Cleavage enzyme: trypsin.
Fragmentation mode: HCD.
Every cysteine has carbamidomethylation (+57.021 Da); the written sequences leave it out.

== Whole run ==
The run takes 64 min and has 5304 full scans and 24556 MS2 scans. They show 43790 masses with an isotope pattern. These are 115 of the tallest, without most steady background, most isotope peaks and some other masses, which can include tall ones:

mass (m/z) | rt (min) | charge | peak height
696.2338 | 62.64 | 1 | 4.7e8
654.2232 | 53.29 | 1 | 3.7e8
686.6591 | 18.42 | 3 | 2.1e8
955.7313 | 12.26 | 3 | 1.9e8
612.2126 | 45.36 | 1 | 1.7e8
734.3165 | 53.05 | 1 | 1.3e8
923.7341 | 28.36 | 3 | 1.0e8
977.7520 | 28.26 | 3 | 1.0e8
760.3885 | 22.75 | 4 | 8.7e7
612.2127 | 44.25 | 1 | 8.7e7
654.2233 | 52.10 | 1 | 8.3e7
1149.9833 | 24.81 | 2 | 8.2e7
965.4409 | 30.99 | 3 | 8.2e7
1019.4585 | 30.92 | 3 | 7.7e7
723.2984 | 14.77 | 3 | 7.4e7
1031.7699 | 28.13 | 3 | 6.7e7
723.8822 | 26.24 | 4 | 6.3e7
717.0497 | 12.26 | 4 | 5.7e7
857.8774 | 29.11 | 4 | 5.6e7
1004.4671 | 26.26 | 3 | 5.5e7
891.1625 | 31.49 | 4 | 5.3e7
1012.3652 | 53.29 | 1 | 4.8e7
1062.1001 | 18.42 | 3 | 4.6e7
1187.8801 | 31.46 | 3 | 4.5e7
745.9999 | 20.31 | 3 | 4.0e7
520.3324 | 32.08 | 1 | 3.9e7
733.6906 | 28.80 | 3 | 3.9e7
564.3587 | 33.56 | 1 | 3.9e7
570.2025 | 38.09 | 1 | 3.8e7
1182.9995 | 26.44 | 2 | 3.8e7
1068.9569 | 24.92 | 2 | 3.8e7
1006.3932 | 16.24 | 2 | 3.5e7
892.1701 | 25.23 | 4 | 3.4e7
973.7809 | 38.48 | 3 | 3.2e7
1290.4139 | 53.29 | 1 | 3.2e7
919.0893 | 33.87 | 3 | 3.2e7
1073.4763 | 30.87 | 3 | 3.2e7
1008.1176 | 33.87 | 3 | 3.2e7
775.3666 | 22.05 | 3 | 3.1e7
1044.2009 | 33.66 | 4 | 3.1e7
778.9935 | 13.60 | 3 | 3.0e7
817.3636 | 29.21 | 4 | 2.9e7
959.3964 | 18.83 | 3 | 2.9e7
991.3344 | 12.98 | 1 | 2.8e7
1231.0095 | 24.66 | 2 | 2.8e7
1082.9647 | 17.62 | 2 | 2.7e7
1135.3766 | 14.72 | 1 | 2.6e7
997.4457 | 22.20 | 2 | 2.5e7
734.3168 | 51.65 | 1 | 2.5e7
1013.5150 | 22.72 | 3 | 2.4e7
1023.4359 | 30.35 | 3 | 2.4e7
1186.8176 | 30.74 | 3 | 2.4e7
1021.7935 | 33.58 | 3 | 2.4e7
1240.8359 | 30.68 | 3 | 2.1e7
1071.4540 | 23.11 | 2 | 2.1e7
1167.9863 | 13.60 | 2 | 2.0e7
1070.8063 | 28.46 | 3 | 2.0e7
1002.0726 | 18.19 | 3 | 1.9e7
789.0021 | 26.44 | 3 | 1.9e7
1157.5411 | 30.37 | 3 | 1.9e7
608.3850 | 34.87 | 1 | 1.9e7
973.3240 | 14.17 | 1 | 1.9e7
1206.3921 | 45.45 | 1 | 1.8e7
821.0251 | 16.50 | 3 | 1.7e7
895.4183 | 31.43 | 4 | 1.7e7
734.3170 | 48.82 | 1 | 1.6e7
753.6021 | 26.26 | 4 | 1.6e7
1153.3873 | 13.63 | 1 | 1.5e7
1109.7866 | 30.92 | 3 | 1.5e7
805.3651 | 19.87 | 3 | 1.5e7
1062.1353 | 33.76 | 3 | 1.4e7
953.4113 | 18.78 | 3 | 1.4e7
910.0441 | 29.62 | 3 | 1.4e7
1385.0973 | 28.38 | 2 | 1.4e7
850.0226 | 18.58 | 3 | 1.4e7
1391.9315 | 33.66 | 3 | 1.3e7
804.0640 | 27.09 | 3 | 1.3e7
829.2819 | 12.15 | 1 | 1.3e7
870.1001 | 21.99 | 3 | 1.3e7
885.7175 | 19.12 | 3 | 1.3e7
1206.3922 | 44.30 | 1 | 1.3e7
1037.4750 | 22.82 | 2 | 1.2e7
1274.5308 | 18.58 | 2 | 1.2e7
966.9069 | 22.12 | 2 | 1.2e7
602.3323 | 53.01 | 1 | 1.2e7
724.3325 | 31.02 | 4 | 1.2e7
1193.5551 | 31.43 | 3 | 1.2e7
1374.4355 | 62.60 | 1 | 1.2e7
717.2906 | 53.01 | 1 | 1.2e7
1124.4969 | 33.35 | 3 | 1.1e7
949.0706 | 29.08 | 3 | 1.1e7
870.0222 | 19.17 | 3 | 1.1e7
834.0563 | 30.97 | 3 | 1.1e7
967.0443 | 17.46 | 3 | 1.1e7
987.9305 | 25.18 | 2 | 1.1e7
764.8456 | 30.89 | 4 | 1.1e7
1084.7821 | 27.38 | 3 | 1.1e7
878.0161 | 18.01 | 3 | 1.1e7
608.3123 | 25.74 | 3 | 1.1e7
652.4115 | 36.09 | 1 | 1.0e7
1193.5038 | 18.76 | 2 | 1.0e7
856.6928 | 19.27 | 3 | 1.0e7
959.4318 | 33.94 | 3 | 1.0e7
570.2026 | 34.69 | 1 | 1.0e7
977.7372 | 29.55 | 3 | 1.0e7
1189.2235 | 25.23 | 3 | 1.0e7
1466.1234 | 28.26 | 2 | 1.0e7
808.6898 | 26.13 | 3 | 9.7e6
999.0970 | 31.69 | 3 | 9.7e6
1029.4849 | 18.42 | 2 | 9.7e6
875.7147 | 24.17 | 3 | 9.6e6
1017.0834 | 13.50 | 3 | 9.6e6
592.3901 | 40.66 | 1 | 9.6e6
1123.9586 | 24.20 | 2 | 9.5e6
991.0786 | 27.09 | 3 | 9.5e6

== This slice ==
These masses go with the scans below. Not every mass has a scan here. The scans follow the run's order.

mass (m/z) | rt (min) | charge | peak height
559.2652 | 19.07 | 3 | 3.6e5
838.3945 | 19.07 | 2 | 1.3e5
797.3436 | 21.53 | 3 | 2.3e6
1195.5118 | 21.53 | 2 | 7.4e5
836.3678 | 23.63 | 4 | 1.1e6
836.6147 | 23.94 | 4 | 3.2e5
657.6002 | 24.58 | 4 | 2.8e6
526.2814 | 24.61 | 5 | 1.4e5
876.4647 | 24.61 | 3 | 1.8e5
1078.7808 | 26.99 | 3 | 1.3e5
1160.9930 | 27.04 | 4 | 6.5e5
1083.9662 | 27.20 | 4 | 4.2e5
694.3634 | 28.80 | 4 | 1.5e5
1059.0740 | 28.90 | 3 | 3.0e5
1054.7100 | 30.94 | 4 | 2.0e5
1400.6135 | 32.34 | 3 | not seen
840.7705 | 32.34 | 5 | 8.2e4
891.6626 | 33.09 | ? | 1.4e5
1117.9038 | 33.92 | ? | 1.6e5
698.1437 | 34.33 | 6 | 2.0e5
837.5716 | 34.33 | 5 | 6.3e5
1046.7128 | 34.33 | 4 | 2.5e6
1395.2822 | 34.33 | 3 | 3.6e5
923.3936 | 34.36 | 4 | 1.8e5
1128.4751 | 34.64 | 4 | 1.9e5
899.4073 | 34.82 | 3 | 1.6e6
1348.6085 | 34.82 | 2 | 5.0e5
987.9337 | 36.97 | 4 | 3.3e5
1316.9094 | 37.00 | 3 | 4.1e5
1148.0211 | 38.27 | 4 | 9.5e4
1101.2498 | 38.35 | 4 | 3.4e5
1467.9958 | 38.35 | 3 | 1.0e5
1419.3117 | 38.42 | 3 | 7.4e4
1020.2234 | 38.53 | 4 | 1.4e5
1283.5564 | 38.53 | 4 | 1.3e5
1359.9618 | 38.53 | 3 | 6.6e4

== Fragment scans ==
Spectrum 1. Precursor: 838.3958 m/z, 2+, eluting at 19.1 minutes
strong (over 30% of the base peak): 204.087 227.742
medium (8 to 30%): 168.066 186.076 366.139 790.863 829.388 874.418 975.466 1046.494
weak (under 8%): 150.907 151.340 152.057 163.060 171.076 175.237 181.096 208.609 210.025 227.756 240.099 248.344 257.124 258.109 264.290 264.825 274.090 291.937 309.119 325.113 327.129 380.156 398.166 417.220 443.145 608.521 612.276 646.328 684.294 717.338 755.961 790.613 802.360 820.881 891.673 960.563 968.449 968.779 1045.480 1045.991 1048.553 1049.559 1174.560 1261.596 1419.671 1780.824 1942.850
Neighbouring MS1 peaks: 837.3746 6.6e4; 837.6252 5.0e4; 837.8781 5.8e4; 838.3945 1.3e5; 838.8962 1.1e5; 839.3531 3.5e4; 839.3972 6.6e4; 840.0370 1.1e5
Assignment: QQSASQATPMTQGQGR
How sure: near certain, 99%
Fragment annotation: 240.099 is b2-17, 257.124 is b2, 327.129 is b3-17, 398.166 is b4-17, 417.220 is y4, 612.276 is b6-18, 646.328 is y6, 684.294 is b7-17, 802.360 is b8, 829.388 is p-18^2, 874.418 is y8, 975.466 is y9, 1046.494 is y10, 1174.560 is y11, 1261.596 is y12, 1419.671 is y14

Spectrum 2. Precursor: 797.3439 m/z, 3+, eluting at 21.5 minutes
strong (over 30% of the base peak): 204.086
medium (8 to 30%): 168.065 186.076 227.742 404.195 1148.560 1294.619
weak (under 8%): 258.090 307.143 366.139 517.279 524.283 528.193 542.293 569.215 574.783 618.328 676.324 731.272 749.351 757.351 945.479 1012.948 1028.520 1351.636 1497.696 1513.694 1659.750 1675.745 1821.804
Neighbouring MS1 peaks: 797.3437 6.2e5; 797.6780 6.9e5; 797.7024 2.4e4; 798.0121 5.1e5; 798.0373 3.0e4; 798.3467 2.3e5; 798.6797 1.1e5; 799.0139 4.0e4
Assignment: GGN(HexNAc4Hex3Fuc1)VTLPCK
How sure: very likely, 90%
Fragment annotation: 168.065 is oxonium HexNAc-2H2O, 186.076 is oxonium HexNAc-H2O, 204.086 is oxonium HexNAc, 258.090 is int(PC), 307.143 is y2, 366.139 is oxonium HexHexNAc, 404.195 is y3, 517.279 is y4, 524.283 is b6-18, 528.193 is oxonium Hex2HexNAc, 542.293 is b6, 574.783 is Y1^2, 618.328 is y5, 676.324 is Y2^2, 749.351 is Y2+Fuc^2, 757.351 is Y3^2, 945.479 is Y0, 1148.560 is Y1, 1294.619 is Y1+Fuc, 1351.636 is Y2, 1497.696 is Y2+Fuc, 1513.694 is Y3, 1675.745 is Y4

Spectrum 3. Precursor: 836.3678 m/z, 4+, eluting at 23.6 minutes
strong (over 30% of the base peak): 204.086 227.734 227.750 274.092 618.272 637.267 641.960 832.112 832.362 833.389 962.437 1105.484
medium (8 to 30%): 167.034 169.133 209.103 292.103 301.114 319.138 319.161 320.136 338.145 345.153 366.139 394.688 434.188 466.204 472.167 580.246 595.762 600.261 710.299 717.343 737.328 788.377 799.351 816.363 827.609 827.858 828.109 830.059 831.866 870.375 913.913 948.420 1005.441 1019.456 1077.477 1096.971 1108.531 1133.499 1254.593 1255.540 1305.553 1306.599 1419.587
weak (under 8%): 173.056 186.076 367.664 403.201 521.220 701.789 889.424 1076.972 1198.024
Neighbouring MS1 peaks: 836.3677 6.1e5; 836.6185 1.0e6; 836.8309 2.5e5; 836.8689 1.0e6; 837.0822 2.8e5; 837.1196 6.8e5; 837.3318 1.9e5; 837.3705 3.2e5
Assignment: HAEQNGPVDGQGDNPGTQAAEHGADTAVPSDGDK
How sure: near certain, 99%
Fragment annotation: 173.056 is int(DG), 209.103 is b2, 301.114 is int(DGQ), 319.138 is b6^2, 319.161 is y3, 320.136 is b3-18, 338.145 is b3, 367.664 is b7^2, 394.688 is y8^2, 434.188 is y4, 466.204 is b4, 472.167 is int(PSDGD), 521.220 is y5, 580.246 is b5, 595.762 is b12^2, 600.261 is y6-18, 618.272 is y6, 637.267 is b6, 641.960 is y20^3, 701.789 is b14-17^2, 710.299 is b14^2, 717.343 is y7, 737.328 is y23^3, 788.377 is y8, 816.363 is b8-17, 831.866 is p-18^4, 832.112 is p-17^4, 832.362 is p-17^4 M+1, 833.389 is b8, 870.375 is y27^3, 889.424 is y9, 913.913 is y19^2, 948.420 is b9, 962.437 is y20^2, 1005.441 is b10, 1019.456 is y21^2, 1076.972 is y22^2, 1077.477 is y22^2 M+1, 1096.971 is b22-18^2, 1105.484 is y23^2, 1133.499 is b11, 1198.024 is y25^2, 1255.540 is y26^2, 1305.553 is b13, 1419.587 is b14

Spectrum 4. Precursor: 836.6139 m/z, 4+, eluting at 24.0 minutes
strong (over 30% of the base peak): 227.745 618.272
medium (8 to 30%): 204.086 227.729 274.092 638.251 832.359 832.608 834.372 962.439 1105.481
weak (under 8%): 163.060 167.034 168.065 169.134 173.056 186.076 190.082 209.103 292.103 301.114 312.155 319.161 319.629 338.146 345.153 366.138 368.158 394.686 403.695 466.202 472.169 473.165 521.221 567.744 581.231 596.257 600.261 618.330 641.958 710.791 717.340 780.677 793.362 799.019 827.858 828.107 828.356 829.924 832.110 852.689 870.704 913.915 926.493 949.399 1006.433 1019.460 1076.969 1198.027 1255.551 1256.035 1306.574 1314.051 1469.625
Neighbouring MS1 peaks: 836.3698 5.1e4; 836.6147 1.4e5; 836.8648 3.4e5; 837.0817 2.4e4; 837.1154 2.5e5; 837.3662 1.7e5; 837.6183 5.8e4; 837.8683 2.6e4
Against scan 3, this peptide measures about 0.98 Da heavier. The peaks in common include scan 3's y19^2, y20^2, y20^3, y21^2, y22^2, y23^2, y25^2 and y26^2. Shifted by that mass, divided by the ion's charge: that scan's b5 to 581.231, b6 to 638.251, b6^2 to 319.629, b7^2 to 368.158, b8 to 834.372.
Assignment: HAEQN(deam)GPVDGQGDNPGTQAAEHGADTAVPSDGDK
How sure: near certain, 98%
Fragment annotation: 173.056 is int(N(deam)G), 209.103 is b2, 301.114 is int(QN(deam)G), 312.155 is int(PVD), 319.161 is y3, 319.629 is b6^2, 338.146 is b3, 368.158 is b7^2, 394.686 is y8^2, 466.202 is b4, 472.169 is int(PSDGD), 521.221 is y5, 567.744 is b11^2, 581.231 is b5, 596.257 is b12^2, 600.261 is y6-18, 618.272 is y6, 638.251 is b6, 641.958 is y20^3, 710.791 is b14^2, 717.340 is y7, 780.677 is b24^3, 799.019 is y25^3, 832.110 is p-18^4, 832.359 is p-17^4, 832.608 is p-17^4 M+1, 834.372 is b8, 852.689 is b26^3, 913.915 is y19^2, 949.399 is b9, 962.439 is y20^2, 1006.433 is b10, 1019.460 is y21^2, 1076.969 is y22^2, 1105.481 is y23^2, 1198.027 is y25^2, 1255.551 is y26^2, 1314.051 is b27^2

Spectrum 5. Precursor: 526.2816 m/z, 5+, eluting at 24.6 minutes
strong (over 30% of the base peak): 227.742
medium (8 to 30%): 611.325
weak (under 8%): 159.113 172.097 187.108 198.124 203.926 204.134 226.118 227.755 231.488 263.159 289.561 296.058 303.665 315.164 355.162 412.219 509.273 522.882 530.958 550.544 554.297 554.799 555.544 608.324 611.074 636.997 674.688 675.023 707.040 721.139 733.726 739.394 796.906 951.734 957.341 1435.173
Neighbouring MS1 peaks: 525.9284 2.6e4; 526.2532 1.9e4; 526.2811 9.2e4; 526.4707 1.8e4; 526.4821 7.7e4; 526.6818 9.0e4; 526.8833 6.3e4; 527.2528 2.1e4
Assignment: VSPQPPLSTKPSTAEPRPPAGEAQGK
How sure: very likely, 90%
Fragment annotation: 159.113 is a2, 187.108 is b2, 204.134 is y2, 226.118 is int(PAG), 315.164 is y3-17, 355.162 is int(PAGE), 412.219 is b4, 509.273 is b5, 522.882 is p-17^5, 554.297 is y11^2, 554.799 is y11^2 M+1, 636.997 is y19^3, 674.688 is y20^3, 675.023 is y20^3 M+1, 707.040 is y21^3, 739.394 is y22^3, 796.906 is y16^2

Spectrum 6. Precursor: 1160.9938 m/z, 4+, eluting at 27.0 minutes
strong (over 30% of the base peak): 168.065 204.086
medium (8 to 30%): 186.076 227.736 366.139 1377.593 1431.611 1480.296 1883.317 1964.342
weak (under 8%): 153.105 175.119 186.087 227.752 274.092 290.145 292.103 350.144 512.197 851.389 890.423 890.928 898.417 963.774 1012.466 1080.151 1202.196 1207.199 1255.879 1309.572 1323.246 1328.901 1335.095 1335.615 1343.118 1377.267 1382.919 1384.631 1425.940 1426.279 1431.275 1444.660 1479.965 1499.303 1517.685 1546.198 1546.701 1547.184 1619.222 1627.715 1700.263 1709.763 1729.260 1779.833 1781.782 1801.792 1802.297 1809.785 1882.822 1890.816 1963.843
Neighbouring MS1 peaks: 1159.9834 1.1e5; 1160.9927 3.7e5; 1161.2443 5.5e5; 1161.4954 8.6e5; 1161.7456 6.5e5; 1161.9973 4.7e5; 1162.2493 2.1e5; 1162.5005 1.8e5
Assignment: unidentified

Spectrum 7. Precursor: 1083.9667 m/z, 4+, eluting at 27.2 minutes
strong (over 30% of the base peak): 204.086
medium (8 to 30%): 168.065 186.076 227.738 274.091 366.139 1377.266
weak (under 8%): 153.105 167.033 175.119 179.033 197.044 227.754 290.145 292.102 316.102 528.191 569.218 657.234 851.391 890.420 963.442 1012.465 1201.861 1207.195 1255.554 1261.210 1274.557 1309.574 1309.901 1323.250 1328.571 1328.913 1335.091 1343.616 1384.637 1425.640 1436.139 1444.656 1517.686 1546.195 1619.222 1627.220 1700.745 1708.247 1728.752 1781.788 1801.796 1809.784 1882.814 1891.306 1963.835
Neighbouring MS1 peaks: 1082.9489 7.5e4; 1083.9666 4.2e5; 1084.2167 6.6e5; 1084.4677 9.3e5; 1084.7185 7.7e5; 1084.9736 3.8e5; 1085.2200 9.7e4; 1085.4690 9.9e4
Assignment: no confident match

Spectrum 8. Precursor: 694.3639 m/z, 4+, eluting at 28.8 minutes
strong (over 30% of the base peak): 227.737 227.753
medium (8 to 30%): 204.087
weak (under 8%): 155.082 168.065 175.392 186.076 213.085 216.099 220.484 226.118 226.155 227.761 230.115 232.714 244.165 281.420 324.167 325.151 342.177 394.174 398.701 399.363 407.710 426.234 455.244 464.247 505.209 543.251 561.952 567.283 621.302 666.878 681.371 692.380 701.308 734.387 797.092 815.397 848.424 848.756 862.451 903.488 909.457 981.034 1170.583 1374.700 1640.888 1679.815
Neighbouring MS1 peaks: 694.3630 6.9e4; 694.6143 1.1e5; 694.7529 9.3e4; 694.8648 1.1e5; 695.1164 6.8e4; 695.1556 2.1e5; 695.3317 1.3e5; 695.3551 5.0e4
Assignment: ATESPGSALGVQDTQAAPKPGLSQPAAPK
How sure: toss-up, 60%
Fragment annotation: 155.082 is b2-18, 226.155 is y2-18, 244.165 is y2, 426.234 is y9-17^2, 543.251 is b6, 666.878 is y14^2, 701.308 is b8, 981.034 is y20^2

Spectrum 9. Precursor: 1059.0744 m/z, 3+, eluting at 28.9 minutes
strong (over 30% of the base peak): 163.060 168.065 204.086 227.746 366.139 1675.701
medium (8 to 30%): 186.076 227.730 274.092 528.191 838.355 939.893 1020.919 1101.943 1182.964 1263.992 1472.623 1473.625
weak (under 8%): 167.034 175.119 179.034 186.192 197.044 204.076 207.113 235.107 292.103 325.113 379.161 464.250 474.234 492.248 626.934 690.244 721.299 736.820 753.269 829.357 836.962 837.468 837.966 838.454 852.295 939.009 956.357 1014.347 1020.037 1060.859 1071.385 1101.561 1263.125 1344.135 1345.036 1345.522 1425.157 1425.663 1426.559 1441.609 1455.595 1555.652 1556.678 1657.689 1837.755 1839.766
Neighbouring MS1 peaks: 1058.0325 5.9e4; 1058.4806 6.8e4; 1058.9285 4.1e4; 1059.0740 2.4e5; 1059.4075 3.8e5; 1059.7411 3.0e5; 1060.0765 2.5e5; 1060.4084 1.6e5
Assignment: SFSGLLDCGNCSR plus an N-glycan near 1703 Da; its composition is open
How sure: very likely, 90%
Fragment annotation: 168.065 is oxonium HexNAc-2H2O, 175.119 is y1, 186.076 is oxonium HexNAc-H2O, 204.086 is oxonium HexNAc, 207.113 is a2, 235.107 is b2, 366.139 is oxonium HexHexNAc, 379.161 is b4, 464.250 is a5, 474.234 is b5-18, 492.248 is b5, 528.191 is oxonium Hex2HexNAc, 626.934 is Y2^3, 736.820 is Y0^2, 753.269 is y6, 838.355 is Y1^2, 939.893 is Y2^2, 1020.919 is Y3^2, 1101.943 is Y4^2, 1182.964 is Y5^2, 1472.623 is Y0, 1473.625 is Y0 M+1, 1675.701 is Y1

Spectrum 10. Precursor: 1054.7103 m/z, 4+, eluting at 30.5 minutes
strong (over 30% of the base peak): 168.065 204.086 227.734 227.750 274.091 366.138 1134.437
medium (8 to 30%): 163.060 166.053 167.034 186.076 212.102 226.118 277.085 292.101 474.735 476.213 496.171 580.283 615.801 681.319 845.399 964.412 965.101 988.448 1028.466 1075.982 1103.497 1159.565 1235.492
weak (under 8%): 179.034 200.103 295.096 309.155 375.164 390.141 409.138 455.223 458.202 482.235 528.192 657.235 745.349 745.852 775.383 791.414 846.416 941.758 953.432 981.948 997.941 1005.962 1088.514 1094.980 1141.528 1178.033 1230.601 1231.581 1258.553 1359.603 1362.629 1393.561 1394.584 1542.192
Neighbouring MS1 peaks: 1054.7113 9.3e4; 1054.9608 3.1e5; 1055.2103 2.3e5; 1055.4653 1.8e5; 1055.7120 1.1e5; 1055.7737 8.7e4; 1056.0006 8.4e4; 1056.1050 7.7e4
Assignment: NPHVQQAAQNAAMGAAQGAM(ox)NQPQTQYSATPNYTYSNEM(ox)
How sure: likely, 80%
Lower-ranked matches: NPHVQQAAQNAAM(ox)GAAQGAMNQPQTQYSATPNYTYSNEM(ox) [long shot, 5%]
Fragment annotation, taking the likeliest candidate: 166.053 is y1, 200.103 is int(GAA), 212.102 is b2, 277.085 is y2-18, 295.096 is y2, 375.164 is int(PNY), 390.141 is int(M(ox)NQ), 409.138 is y3, 455.223 is int(QPQT), 476.213 is int(TPNY), 496.171 is y4, 580.283 is b11^2, 615.801 is b12^2, 681.319 is b13^2, 745.349 is b15^2, 745.852 is b15^2 M+1, 775.383 is b7, 846.416 is b8, 1088.514 is b10, 1094.980 is b22-17^2, 1103.497 is b22^2, 1134.437 is y9, 1159.565 is b11, 1230.601 is b12, 1235.492 is y10, 1393.561 is y12

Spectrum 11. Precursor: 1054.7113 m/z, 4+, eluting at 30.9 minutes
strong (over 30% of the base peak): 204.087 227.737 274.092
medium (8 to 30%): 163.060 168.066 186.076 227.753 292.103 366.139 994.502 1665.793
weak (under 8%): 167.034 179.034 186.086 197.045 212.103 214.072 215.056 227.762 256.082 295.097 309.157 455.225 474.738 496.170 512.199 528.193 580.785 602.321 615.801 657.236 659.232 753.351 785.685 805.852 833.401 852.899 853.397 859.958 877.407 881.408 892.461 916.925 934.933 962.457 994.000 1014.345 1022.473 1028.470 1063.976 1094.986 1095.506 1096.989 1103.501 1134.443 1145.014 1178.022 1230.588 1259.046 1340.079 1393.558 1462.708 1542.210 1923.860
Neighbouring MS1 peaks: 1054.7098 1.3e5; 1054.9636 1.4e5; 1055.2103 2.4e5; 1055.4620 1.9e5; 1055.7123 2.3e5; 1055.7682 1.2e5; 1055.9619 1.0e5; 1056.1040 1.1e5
Assignment: NPHVQQAAQNAAM(ox)GAAQGAMNQPQTQYSATPNYTYSNEM(ox)
How sure: very likely, 90%
Fragment annotation: 212.103 is b2, 295.097 is y2, 496.170 is y4, 615.801 is b12^2, 659.232 is y5, 753.351 is b15^2, 852.899 is b17^2, 853.397 is b17^2 M+1, 881.408 is b18^2, 916.925 is b19^2, 1094.986 is b22-17^2, 1103.501 is b22^2, 1134.443 is y9, 1230.588 is b12, 1393.558 is y12

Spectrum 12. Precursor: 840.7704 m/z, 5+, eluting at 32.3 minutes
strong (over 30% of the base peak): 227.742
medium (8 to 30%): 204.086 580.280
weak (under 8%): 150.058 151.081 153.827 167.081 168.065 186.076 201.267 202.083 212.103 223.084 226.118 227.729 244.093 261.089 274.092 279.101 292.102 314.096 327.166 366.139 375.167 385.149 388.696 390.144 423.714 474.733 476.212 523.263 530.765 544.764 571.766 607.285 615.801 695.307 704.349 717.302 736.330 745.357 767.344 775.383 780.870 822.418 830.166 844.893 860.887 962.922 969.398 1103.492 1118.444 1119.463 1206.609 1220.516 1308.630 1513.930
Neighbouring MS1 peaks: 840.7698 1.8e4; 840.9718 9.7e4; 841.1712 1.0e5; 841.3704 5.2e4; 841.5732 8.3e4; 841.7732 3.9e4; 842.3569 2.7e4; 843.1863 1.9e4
Relative to scan 11, this peptide measures about 16.00 Da lighter. Recurring here: that scan's b2, b12^2 and b22^2. Shifted by that mass, divided by the ion's charge: scan 11's b15^2 to 745.357, b17^2 to 844.893, y2 to 279.101, y9 to 1118.444.
Assignment: NPHVQQAAQNAAMGAAQGAM(ox)NQPQTQYSATPNYTYSNEM
How sure: very likely, 85%
Fragment annotation: 150.058 is y1, 212.103 is b2, 261.089 is y2-18, 279.101 is y2, 327.166 is int(PQT), 375.167 is int(PNY), 390.144 is int(M(ox)NQ), 423.714 is b8^2, 476.212 is int(TPNY), 544.764 is b10^2, 571.766 is b11-17^2, 580.280 is b11^2, 607.285 is b12-17^2, 615.801 is b12^2, 704.349 is b6, 745.357 is b15^2, 775.383 is b7, 780.870 is b16^2, 844.893 is b17^2, 1103.492 is b22^2, 1118.444 is y9

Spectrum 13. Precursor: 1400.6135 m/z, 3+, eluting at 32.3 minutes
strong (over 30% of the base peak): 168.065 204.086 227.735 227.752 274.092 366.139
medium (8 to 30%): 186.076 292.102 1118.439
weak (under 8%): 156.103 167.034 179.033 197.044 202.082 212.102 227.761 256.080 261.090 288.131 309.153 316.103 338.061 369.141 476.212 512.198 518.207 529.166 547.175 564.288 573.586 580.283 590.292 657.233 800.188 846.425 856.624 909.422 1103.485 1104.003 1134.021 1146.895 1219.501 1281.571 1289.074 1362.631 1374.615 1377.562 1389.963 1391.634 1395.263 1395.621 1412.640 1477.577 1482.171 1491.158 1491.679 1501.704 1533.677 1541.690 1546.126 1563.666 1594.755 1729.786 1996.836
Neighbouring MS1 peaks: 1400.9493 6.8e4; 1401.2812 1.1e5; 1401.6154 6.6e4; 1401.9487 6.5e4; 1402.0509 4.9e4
Assignment: NPHVQQAAQNAAM(ox)GAAQGAMNQPQTQYSATPNYTYSNEM
How sure: long shot, 35%
Lower-ranked matches: NPHVQQAAQNAAMGAAQGAM(ox)NQPQTQYSATPNYTYSNEM [long shot, 25%]
Fragment annotation, taking the likeliest candidate: 212.102 is b2, 261.090 is y2-18, 580.283 is b11^2, 846.425 is b8, 1103.485 is b22^2, 1118.439 is y9, 1219.501 is y10, 1377.562 is y12, 1482.171 is b29-18^2, 1491.158 is b29^2, 1541.690 is b30^2

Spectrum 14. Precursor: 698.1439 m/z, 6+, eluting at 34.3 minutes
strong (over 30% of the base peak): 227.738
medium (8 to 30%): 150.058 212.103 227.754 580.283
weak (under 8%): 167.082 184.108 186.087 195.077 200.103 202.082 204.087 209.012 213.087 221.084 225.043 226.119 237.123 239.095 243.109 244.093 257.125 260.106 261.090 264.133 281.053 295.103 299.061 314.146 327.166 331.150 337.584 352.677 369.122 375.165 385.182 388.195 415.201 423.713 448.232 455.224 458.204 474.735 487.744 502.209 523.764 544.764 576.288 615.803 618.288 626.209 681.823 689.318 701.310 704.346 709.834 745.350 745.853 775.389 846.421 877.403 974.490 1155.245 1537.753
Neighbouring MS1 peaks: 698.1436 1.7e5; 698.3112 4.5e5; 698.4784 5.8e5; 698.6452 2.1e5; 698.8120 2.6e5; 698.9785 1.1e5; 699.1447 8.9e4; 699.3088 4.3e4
Compared with scan 12, this peptide measures about 16.00 Da lighter. Recurring here: scan 12's b6, b7, b8^2, b10^2, b11^2, b12^2, b15^2 and y1.
Assignment: NPHVQQAAQNAAMGAAQGAMNQPQTQYSATPNYTYSNEM
How sure: very likely, 90%
Fragment annotation: 150.058 is y1, 184.108 is a2, 195.077 is b2-17, 200.103 is int(GAA), 212.103 is b2, 257.125 is int(NAA), 260.106 is int(AMG), 261.090 is y2-18, 314.146 is int(AQN), 327.166 is int(PQT), 331.150 is b3-18, 352.677 is b6^2, 375.165 is int(PNY), 385.182 is int(AAQN), 388.195 is b7^2, 415.201 is b8-17^2, 423.713 is b8^2, 448.232 is b4, 455.224 is int(QPQT), 487.744 is b9^2, 544.764 is b10^2, 576.288 is b5, 580.283 is b11^2, 615.803 is b12^2, 618.288 is int(PQTQY), 626.209 is y5-17, 704.346 is b6, 709.834 is b14^2, 745.350 is b15^2, 745.853 is b15^2 M+1, 775.389 is b7, 846.421 is b8, 974.490 is b9

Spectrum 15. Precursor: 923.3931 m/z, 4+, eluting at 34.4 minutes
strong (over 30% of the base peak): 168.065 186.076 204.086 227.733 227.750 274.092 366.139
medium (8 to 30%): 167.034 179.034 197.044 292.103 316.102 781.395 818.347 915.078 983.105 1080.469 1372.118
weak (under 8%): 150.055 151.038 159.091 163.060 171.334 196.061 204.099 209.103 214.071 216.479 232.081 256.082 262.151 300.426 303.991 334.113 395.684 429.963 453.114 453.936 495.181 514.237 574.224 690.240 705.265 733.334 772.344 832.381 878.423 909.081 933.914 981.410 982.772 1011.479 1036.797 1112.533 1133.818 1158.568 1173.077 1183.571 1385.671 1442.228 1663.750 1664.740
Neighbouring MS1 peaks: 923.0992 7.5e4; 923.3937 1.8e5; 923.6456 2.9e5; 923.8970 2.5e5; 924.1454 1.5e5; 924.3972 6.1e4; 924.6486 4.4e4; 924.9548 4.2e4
Assignment: AHSDYMLYVYDTTATTEPAVHDSR and O-linked sugar of composition HexNAc1Hex1NeuAc2 (+947.323 Da), position not fixed by the fragments
How sure: very likely, 90%
Fragment annotation: 168.065 is oxonium HexNAc-2H2O, 186.076 is oxonium HexNAc-H2O, 204.086 is oxonium HexNAc, 209.103 is b2, 262.151 is y2, 274.092 is oxonium NeuAc-H2O, 292.103 is oxonium NeuAc, 366.139 is oxonium HexHexNAc, 514.237 is y4, 574.224 is b5, 705.265 is b6, 781.395 is y7, 818.347 is b7, 832.381 is y15^2, 915.078 is Y0^3, 981.410 is b8, 982.772 is Y1^3, 1011.479 is y9, 1112.533 is y10, 1183.571 is y11, 1372.118 is Y0^2, 1385.671 is y13, 1663.750 is y15, 1664.740 is y15 M+1

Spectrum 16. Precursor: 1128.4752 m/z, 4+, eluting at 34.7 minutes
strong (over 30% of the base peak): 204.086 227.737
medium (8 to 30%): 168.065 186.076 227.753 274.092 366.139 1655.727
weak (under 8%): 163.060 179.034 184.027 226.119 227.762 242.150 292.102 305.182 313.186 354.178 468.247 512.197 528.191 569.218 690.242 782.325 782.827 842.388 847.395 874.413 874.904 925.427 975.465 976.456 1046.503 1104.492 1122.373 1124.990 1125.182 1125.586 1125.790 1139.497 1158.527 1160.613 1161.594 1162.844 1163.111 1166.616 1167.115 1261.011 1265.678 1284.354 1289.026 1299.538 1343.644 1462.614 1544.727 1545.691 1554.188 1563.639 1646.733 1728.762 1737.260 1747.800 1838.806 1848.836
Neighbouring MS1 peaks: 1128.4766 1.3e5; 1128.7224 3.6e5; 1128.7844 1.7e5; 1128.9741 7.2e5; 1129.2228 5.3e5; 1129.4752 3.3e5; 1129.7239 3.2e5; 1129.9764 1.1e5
Assignment: LQAQDSGFYECYTPSTDTQYLGNYSAK plus an N-glycan near 1404 Da; its composition is open
How sure: very likely, 90%
Fragment annotation: 168.065 is oxonium HexNAc-2H2O, 186.076 is oxonium HexNAc-H2O, 204.086 is oxonium HexNAc, 242.150 is b2, 305.182 is y3, 313.186 is b3, 366.139 is oxonium HexHexNAc, 468.247 is y4, 512.197 is oxonium HexHexNAcFuc, 528.191 is oxonium Hex2HexNAc, 847.395 is b8, 1139.497 is b10, 1299.538 is b11, 1462.614 is b12, 1544.727 is y14, 1554.188 is Y0^2, 1563.639 is b13, 1655.727 is Y1^2, 1728.762 is Y1+Fuc^2

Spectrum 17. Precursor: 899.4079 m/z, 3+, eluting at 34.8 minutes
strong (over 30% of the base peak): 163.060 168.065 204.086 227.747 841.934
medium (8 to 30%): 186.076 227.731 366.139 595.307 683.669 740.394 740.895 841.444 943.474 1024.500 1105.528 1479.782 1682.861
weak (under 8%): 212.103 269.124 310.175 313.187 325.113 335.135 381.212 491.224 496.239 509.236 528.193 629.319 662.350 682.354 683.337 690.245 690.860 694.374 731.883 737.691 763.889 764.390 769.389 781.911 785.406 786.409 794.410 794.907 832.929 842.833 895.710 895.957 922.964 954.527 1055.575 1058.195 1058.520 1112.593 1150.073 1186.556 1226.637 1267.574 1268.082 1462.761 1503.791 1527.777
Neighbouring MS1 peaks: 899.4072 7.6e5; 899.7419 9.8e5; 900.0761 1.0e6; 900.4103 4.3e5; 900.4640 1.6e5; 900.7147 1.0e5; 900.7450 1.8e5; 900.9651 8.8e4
Assignment: VGPN(HexNAc2Hex5)GTLFVVDAYK
How sure: very likely, 90%
Fragment annotation: 168.065 is oxonium HexNAc-2H2O, 186.076 is oxonium HexNAc-H2O, 204.086 is oxonium HexNAc, 212.103 is int(PN), 269.124 is int(GPN), 310.175 is y2, 366.139 is oxonium HexHexNAc, 381.212 is y3, 496.239 is y4, 509.236 is b6-17, 528.193 is oxonium Hex2HexNAc, 595.307 is y5, 629.319 is Y2^3, 662.350 is y12^2, 683.337 is Y3^3, 683.669 is Y3^3 M+1, 690.860 is y13^2, 694.374 is y6, 740.394 is Y0^2, 740.895 is Y0^2 M+1, 769.389 is b8-17, 786.409 is b8, 841.444 is y7, 841.934 is Y1^2, 943.474 is Y2^2, 954.527 is y8, 1024.500 is Y3^2, 1055.575 is y9, 1105.528 is Y4^2, 1112.593 is y10, 1186.556 is Y5^2, 1226.637 is y11, 1479.782 is Y0, 1682.861 is Y1

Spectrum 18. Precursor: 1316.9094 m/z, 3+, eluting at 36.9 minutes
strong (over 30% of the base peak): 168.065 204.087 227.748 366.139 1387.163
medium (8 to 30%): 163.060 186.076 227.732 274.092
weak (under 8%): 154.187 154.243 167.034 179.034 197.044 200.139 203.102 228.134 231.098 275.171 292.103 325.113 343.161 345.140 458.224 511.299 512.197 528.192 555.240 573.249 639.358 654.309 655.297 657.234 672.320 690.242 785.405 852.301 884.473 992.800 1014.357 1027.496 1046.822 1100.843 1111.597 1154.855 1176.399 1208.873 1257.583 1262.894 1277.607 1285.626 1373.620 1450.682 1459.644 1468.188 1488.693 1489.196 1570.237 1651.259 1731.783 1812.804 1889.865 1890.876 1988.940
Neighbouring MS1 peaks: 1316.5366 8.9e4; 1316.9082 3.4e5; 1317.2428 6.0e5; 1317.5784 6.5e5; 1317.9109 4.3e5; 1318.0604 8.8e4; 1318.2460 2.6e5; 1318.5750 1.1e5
Assignment: TENLDVIVNISDTESWDQHVQK plus an N-glycan near 1378 Da; its composition is open
How sure: very likely, 90%
Fragment annotation: 168.065 is oxonium HexNAc-2H2O, 186.076 is oxonium HexNAc-H2O, 200.139 is int(NL-28), 203.102 is a2, 204.087 is oxonium HexNAc, 228.134 is int(NL), 231.098 is b2, 275.171 is y2, 343.161 is int(NLD), 345.140 is b3, 366.139 is oxonium HexHexNAc, 458.224 is b4, 511.299 is y4, 528.192 is oxonium Hex2HexNAc, 555.240 is b5-18, 573.249 is b5, 639.358 is y5, 654.309 is b6-18, 655.297 is b6-17, 672.320 is b6, 785.405 is b7, 884.473 is b8, 992.800 is Y2^3, 1027.496 is y8, 1046.822 is Y3^3, 1100.843 is Y4^3, 1111.597 is b10, 1154.855 is Y5^3, 1257.583 is y10, 1285.626 is Y0^2, 1387.163 is Y1^2, 1459.644 is y12, 1488.693 is Y2^2, 1489.196 is Y2^2 M+1, 1731.783 is Y5^2

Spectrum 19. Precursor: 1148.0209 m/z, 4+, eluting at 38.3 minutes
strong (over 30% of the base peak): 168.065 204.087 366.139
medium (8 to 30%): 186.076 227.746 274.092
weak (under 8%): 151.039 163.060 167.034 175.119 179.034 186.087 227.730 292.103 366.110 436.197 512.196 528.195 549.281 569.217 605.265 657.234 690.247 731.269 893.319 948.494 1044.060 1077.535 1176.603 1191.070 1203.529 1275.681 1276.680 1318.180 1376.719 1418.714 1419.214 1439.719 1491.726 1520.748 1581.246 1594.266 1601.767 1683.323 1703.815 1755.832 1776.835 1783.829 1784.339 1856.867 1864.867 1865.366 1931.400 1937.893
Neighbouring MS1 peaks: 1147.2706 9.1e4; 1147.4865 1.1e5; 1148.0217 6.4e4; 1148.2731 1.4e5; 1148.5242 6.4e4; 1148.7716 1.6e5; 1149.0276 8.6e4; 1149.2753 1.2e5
Assignment: GSQGQFPLTQNVTVVEGGTAILTCR carrying about 1956 Da of N-glycan of unsettled composition
How sure: very likely, 90%
Fragment annotation: 168.065 is oxonium HexNAc-2H2O, 175.119 is y1, 186.076 is oxonium HexNAc-H2O, 186.087 is int(QG), 204.087 is oxonium HexNAc, 366.139 is oxonium HexHexNAc, 436.197 is y3, 512.196 is oxonium HexHexNAcFuc, 528.195 is oxonium Hex2HexNAc, 549.281 is y4, 605.265 is b6, 948.494 is y9, 1077.535 is y10, 1176.603 is y11, 1275.681 is y12, 1276.680 is y12 M+1, 1376.719 is y13, 1418.714 is Y1^2, 1419.214 is Y1^2 M+1, 1439.719 is b14-18, 1491.726 is Y1+Fuc^2

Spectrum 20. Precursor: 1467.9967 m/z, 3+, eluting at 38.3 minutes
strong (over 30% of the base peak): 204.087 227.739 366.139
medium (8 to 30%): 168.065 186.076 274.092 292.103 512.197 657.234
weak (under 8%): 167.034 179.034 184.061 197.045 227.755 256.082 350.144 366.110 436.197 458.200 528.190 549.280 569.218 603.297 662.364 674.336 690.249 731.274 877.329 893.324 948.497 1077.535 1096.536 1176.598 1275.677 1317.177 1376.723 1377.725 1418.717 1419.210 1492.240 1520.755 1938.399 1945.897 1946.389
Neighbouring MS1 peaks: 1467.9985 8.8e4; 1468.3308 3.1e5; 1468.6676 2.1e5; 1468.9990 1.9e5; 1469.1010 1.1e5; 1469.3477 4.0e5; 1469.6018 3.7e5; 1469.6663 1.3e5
Assignment: GSQGQFPLTQNVTVVEGGTAILTCR carrying about 1769 Da of N-glycan of unsettled composition
How sure: very likely, 90%
Fragment annotation: 168.065 is oxonium HexNAc-2H2O, 186.076 is oxonium HexNAc-H2O, 204.087 is oxonium HexNAc, 366.139 is oxonium HexHexNAc, 436.197 is y3, 458.200 is b5, 512.197 is oxonium HexHexNAcFuc, 528.190 is oxonium Hex2HexNAc, 549.280 is y4, 662.364 is y5, 948.497 is y9, 1077.535 is y10, 1176.598 is y11, 1275.677 is y12, 1317.177 is Y0^2, 1376.723 is y13, 1377.725 is y13 M+1, 1418.717 is Y1^2, 1419.210 is Y1^2 M+1

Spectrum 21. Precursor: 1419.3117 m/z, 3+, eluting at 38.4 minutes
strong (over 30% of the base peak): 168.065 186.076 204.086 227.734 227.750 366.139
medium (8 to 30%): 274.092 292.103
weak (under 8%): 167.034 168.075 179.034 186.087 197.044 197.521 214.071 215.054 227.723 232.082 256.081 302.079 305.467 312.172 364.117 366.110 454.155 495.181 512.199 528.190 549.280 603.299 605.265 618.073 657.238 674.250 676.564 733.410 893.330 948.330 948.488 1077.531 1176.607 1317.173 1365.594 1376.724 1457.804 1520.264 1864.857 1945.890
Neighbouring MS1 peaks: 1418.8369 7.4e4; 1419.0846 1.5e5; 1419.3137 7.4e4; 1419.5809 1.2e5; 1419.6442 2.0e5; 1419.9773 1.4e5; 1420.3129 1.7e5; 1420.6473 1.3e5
Assignment: GSQGQFPLTQNVTVVEGGTAILTCR with an N-glycan of about 1623 Da, composition not settled
How sure: very likely, 90%
Fragment annotation: 168.065 is oxonium HexNAc-2H2O, 186.076 is oxonium HexNAc-H2O, 186.087 is int(QG), 204.086 is oxonium HexNAc, 366.139 is oxonium HexHexNAc, 528.190 is oxonium Hex2HexNAc, 549.280 is y4, 605.265 is b6, 733.410 is y6, 948.488 is y9, 1077.531 is y10, 1176.607 is y11, 1317.173 is Y0^2, 1376.724 is y13, 1520.264 is Y2^2

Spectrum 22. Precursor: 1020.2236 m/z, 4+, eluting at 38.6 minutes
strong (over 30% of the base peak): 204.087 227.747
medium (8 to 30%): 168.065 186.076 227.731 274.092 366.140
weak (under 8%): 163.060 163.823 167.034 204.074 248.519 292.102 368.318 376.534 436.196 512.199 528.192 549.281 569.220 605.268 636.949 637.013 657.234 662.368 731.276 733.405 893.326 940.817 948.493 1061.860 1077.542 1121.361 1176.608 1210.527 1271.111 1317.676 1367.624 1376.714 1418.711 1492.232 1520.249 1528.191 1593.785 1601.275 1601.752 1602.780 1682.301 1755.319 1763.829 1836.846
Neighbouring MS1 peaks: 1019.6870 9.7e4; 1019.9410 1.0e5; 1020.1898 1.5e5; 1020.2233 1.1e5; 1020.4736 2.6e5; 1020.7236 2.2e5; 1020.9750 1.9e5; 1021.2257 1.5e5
Assignment: GSQGQFPLTQNVTVVEGGTAILTCR plus an N-glycan near 1445 Da; its composition is open
How sure: very likely, 90%
Fragment annotation: 168.065 is oxonium HexNAc-2H2O, 186.076 is oxonium HexNAc-H2O, 204.087 is oxonium HexNAc, 366.140 is oxonium HexHexNAc, 436.196 is y3, 512.199 is oxonium HexHexNAcFuc, 528.192 is oxonium Hex2HexNAc, 549.281 is y4, 605.268 is b6, 662.368 is y5, 733.405 is y6, 948.493 is y9, 1077.542 is y10, 1176.608 is y11, 1376.714 is y13, 1418.711 is Y1^2, 1520.249 is Y2^2, 1601.275 is Y3^2, 1682.301 is Y4^2

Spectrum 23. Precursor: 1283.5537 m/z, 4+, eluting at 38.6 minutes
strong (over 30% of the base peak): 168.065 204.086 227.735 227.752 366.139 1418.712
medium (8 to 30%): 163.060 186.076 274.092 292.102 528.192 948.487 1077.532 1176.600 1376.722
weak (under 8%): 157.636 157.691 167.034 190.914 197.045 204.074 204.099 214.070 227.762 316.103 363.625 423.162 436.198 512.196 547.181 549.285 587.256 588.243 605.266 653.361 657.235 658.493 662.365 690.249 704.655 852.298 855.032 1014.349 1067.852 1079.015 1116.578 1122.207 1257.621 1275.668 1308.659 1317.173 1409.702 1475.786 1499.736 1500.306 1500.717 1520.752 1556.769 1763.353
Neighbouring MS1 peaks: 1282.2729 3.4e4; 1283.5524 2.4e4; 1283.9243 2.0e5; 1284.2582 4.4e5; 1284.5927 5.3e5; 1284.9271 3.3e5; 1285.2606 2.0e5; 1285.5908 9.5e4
Assignment: GSQGQFPLTQNVTVVEGGTAILTCR carrying about 2497 Da of N-glycan of unsettled composition, taking the precursor as the M+1 isotope peak
How sure: very likely, 90%
Fragment annotation: 168.065 is oxonium HexNAc-2H2O, 186.076 is oxonium HexNAc-H2O, 204.086 is oxonium HexNAc, 366.139 is oxonium HexHexNAc, 436.198 is y3, 512.196 is oxonium HexHexNAcFuc, 528.192 is oxonium Hex2HexNAc, 549.285 is y4, 587.256 is b6-18, 588.243 is b6-17, 605.266 is b6, 653.361 is int(PLTQNV), 662.365 is y5, 948.487 is y9, 1067.852 is Y3^3, 1077.532 is y10, 1176.600 is y11, 1257.621 is b12, 1275.668 is y12, 1317.173 is Y0^2, 1376.722 is y13, 1418.712 is Y1^2, 1475.786 is y14

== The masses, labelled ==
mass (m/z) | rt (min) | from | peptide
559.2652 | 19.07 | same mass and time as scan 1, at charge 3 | QQSASQATPMTQGQGR
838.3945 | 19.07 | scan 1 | QQSASQATPMTQGQGR
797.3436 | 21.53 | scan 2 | GGN(HexNAc4Hex3Fuc1)VTLPCK
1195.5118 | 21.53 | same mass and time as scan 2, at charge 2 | GGN(HexNAc4Hex3Fuc1)VTLPCK
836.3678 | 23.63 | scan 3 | HAEQNGPVDGQGDNPGTQAAEHGADTAVPSDGDK
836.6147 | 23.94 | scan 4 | HAEQN(deam)GPVDGQGDNPGTQAAEHGADTAVPSDGDK
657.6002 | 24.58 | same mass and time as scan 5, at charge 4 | VSPQPPLSTKPSTAEPRPPAGEAQGK
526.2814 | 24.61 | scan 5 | VSPQPPLSTKPSTAEPRPPAGEAQGK
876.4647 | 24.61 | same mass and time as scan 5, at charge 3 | VSPQPPLSTKPSTAEPRPPAGEAQGK
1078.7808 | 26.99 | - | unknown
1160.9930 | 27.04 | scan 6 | unknown
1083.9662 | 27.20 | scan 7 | unknown
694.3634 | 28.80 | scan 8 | ATESPGSALGVQDTQAAPKPGLSQPAAPK (uncertain)
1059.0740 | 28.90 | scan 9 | SFSGLLDCGNCSR carrying about 1703 Da of N-glycan of unsettled composition
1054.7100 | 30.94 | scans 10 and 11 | NPHVQQAAQNAAM(ox)GAAQGAMNQPQTQYSATPNYTYSNEM(ox)
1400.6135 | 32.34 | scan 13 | NPHVQQAAQNAAM(ox)GAAQGAMNQPQTQYSATPNYTYSNEM (only a guess)
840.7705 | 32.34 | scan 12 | NPHVQQAAQNAAMGAAQGAM(ox)NQPQTQYSATPNYTYSNEM
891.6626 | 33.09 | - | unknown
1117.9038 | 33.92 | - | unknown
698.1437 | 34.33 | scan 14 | NPHVQQAAQNAAMGAAQGAMNQPQTQYSATPNYTYSNEM
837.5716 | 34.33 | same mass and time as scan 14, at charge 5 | NPHVQQAAQNAAMGAAQGAMNQPQTQYSATPNYTYSNEM
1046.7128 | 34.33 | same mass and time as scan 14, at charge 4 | NPHVQQAAQNAAMGAAQGAMNQPQTQYSATPNYTYSNEM
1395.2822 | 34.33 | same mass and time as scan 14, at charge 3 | NPHVQQAAQNAAMGAAQGAMNQPQTQYSATPNYTYSNEM
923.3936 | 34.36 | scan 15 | AHSDYMLYVYDTTATTEPAVHDSR and O-linked sugar of composition HexNAc1Hex1NeuAc2 (+947.323 Da), position not fixed by the fragments
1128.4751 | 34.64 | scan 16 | LQAQDSGFYECYTPSTDTQYLGNYSAK carrying about 1404 Da of N-glycan of unsettled composition
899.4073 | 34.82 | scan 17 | VGPN(HexNAc2Hex5)GTLFVVDAYK
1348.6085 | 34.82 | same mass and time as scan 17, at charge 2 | VGPN(HexNAc2Hex5)GTLFVVDAYK
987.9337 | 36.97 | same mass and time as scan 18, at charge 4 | TENLDVIVNISDTESWDQHVQK with an N-glycan of about 1378 Da, composition not settled
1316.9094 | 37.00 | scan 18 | TENLDVIVNISDTESWDQHVQK carrying about 1378 Da of N-glycan of unsettled composition
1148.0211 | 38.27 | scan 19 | GSQGQFPLTQNVTVVEGGTAILTCR plus an N-glycan near 1956 Da; its composition is open
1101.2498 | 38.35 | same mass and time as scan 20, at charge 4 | GSQGQFPLTQNVTVVEGGTAILTCR, glycosylated (about 1769 Da of glycan, composition uncertain)
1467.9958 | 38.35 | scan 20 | GSQGQFPLTQNVTVVEGGTAILTCR with an N-glycan of about 1769 Da, composition not settled
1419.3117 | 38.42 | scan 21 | GSQGQFPLTQNVTVVEGGTAILTCR plus an N-glycan near 1623 Da; its composition is open
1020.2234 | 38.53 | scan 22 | GSQGQFPLTQNVTVVEGGTAILTCR with an N-glycan of about 1445 Da, composition not settled
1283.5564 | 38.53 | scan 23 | GSQGQFPLTQNVTVVEGGTAILTCR with an N-glycan of about 2497 Da, composition not settled, taking the precursor as the M+1 isotope peak
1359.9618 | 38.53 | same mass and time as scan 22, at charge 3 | GSQGQFPLTQNVTVVEGGTAILTCR carrying about 1445 Da of N-glycan of unsettled composition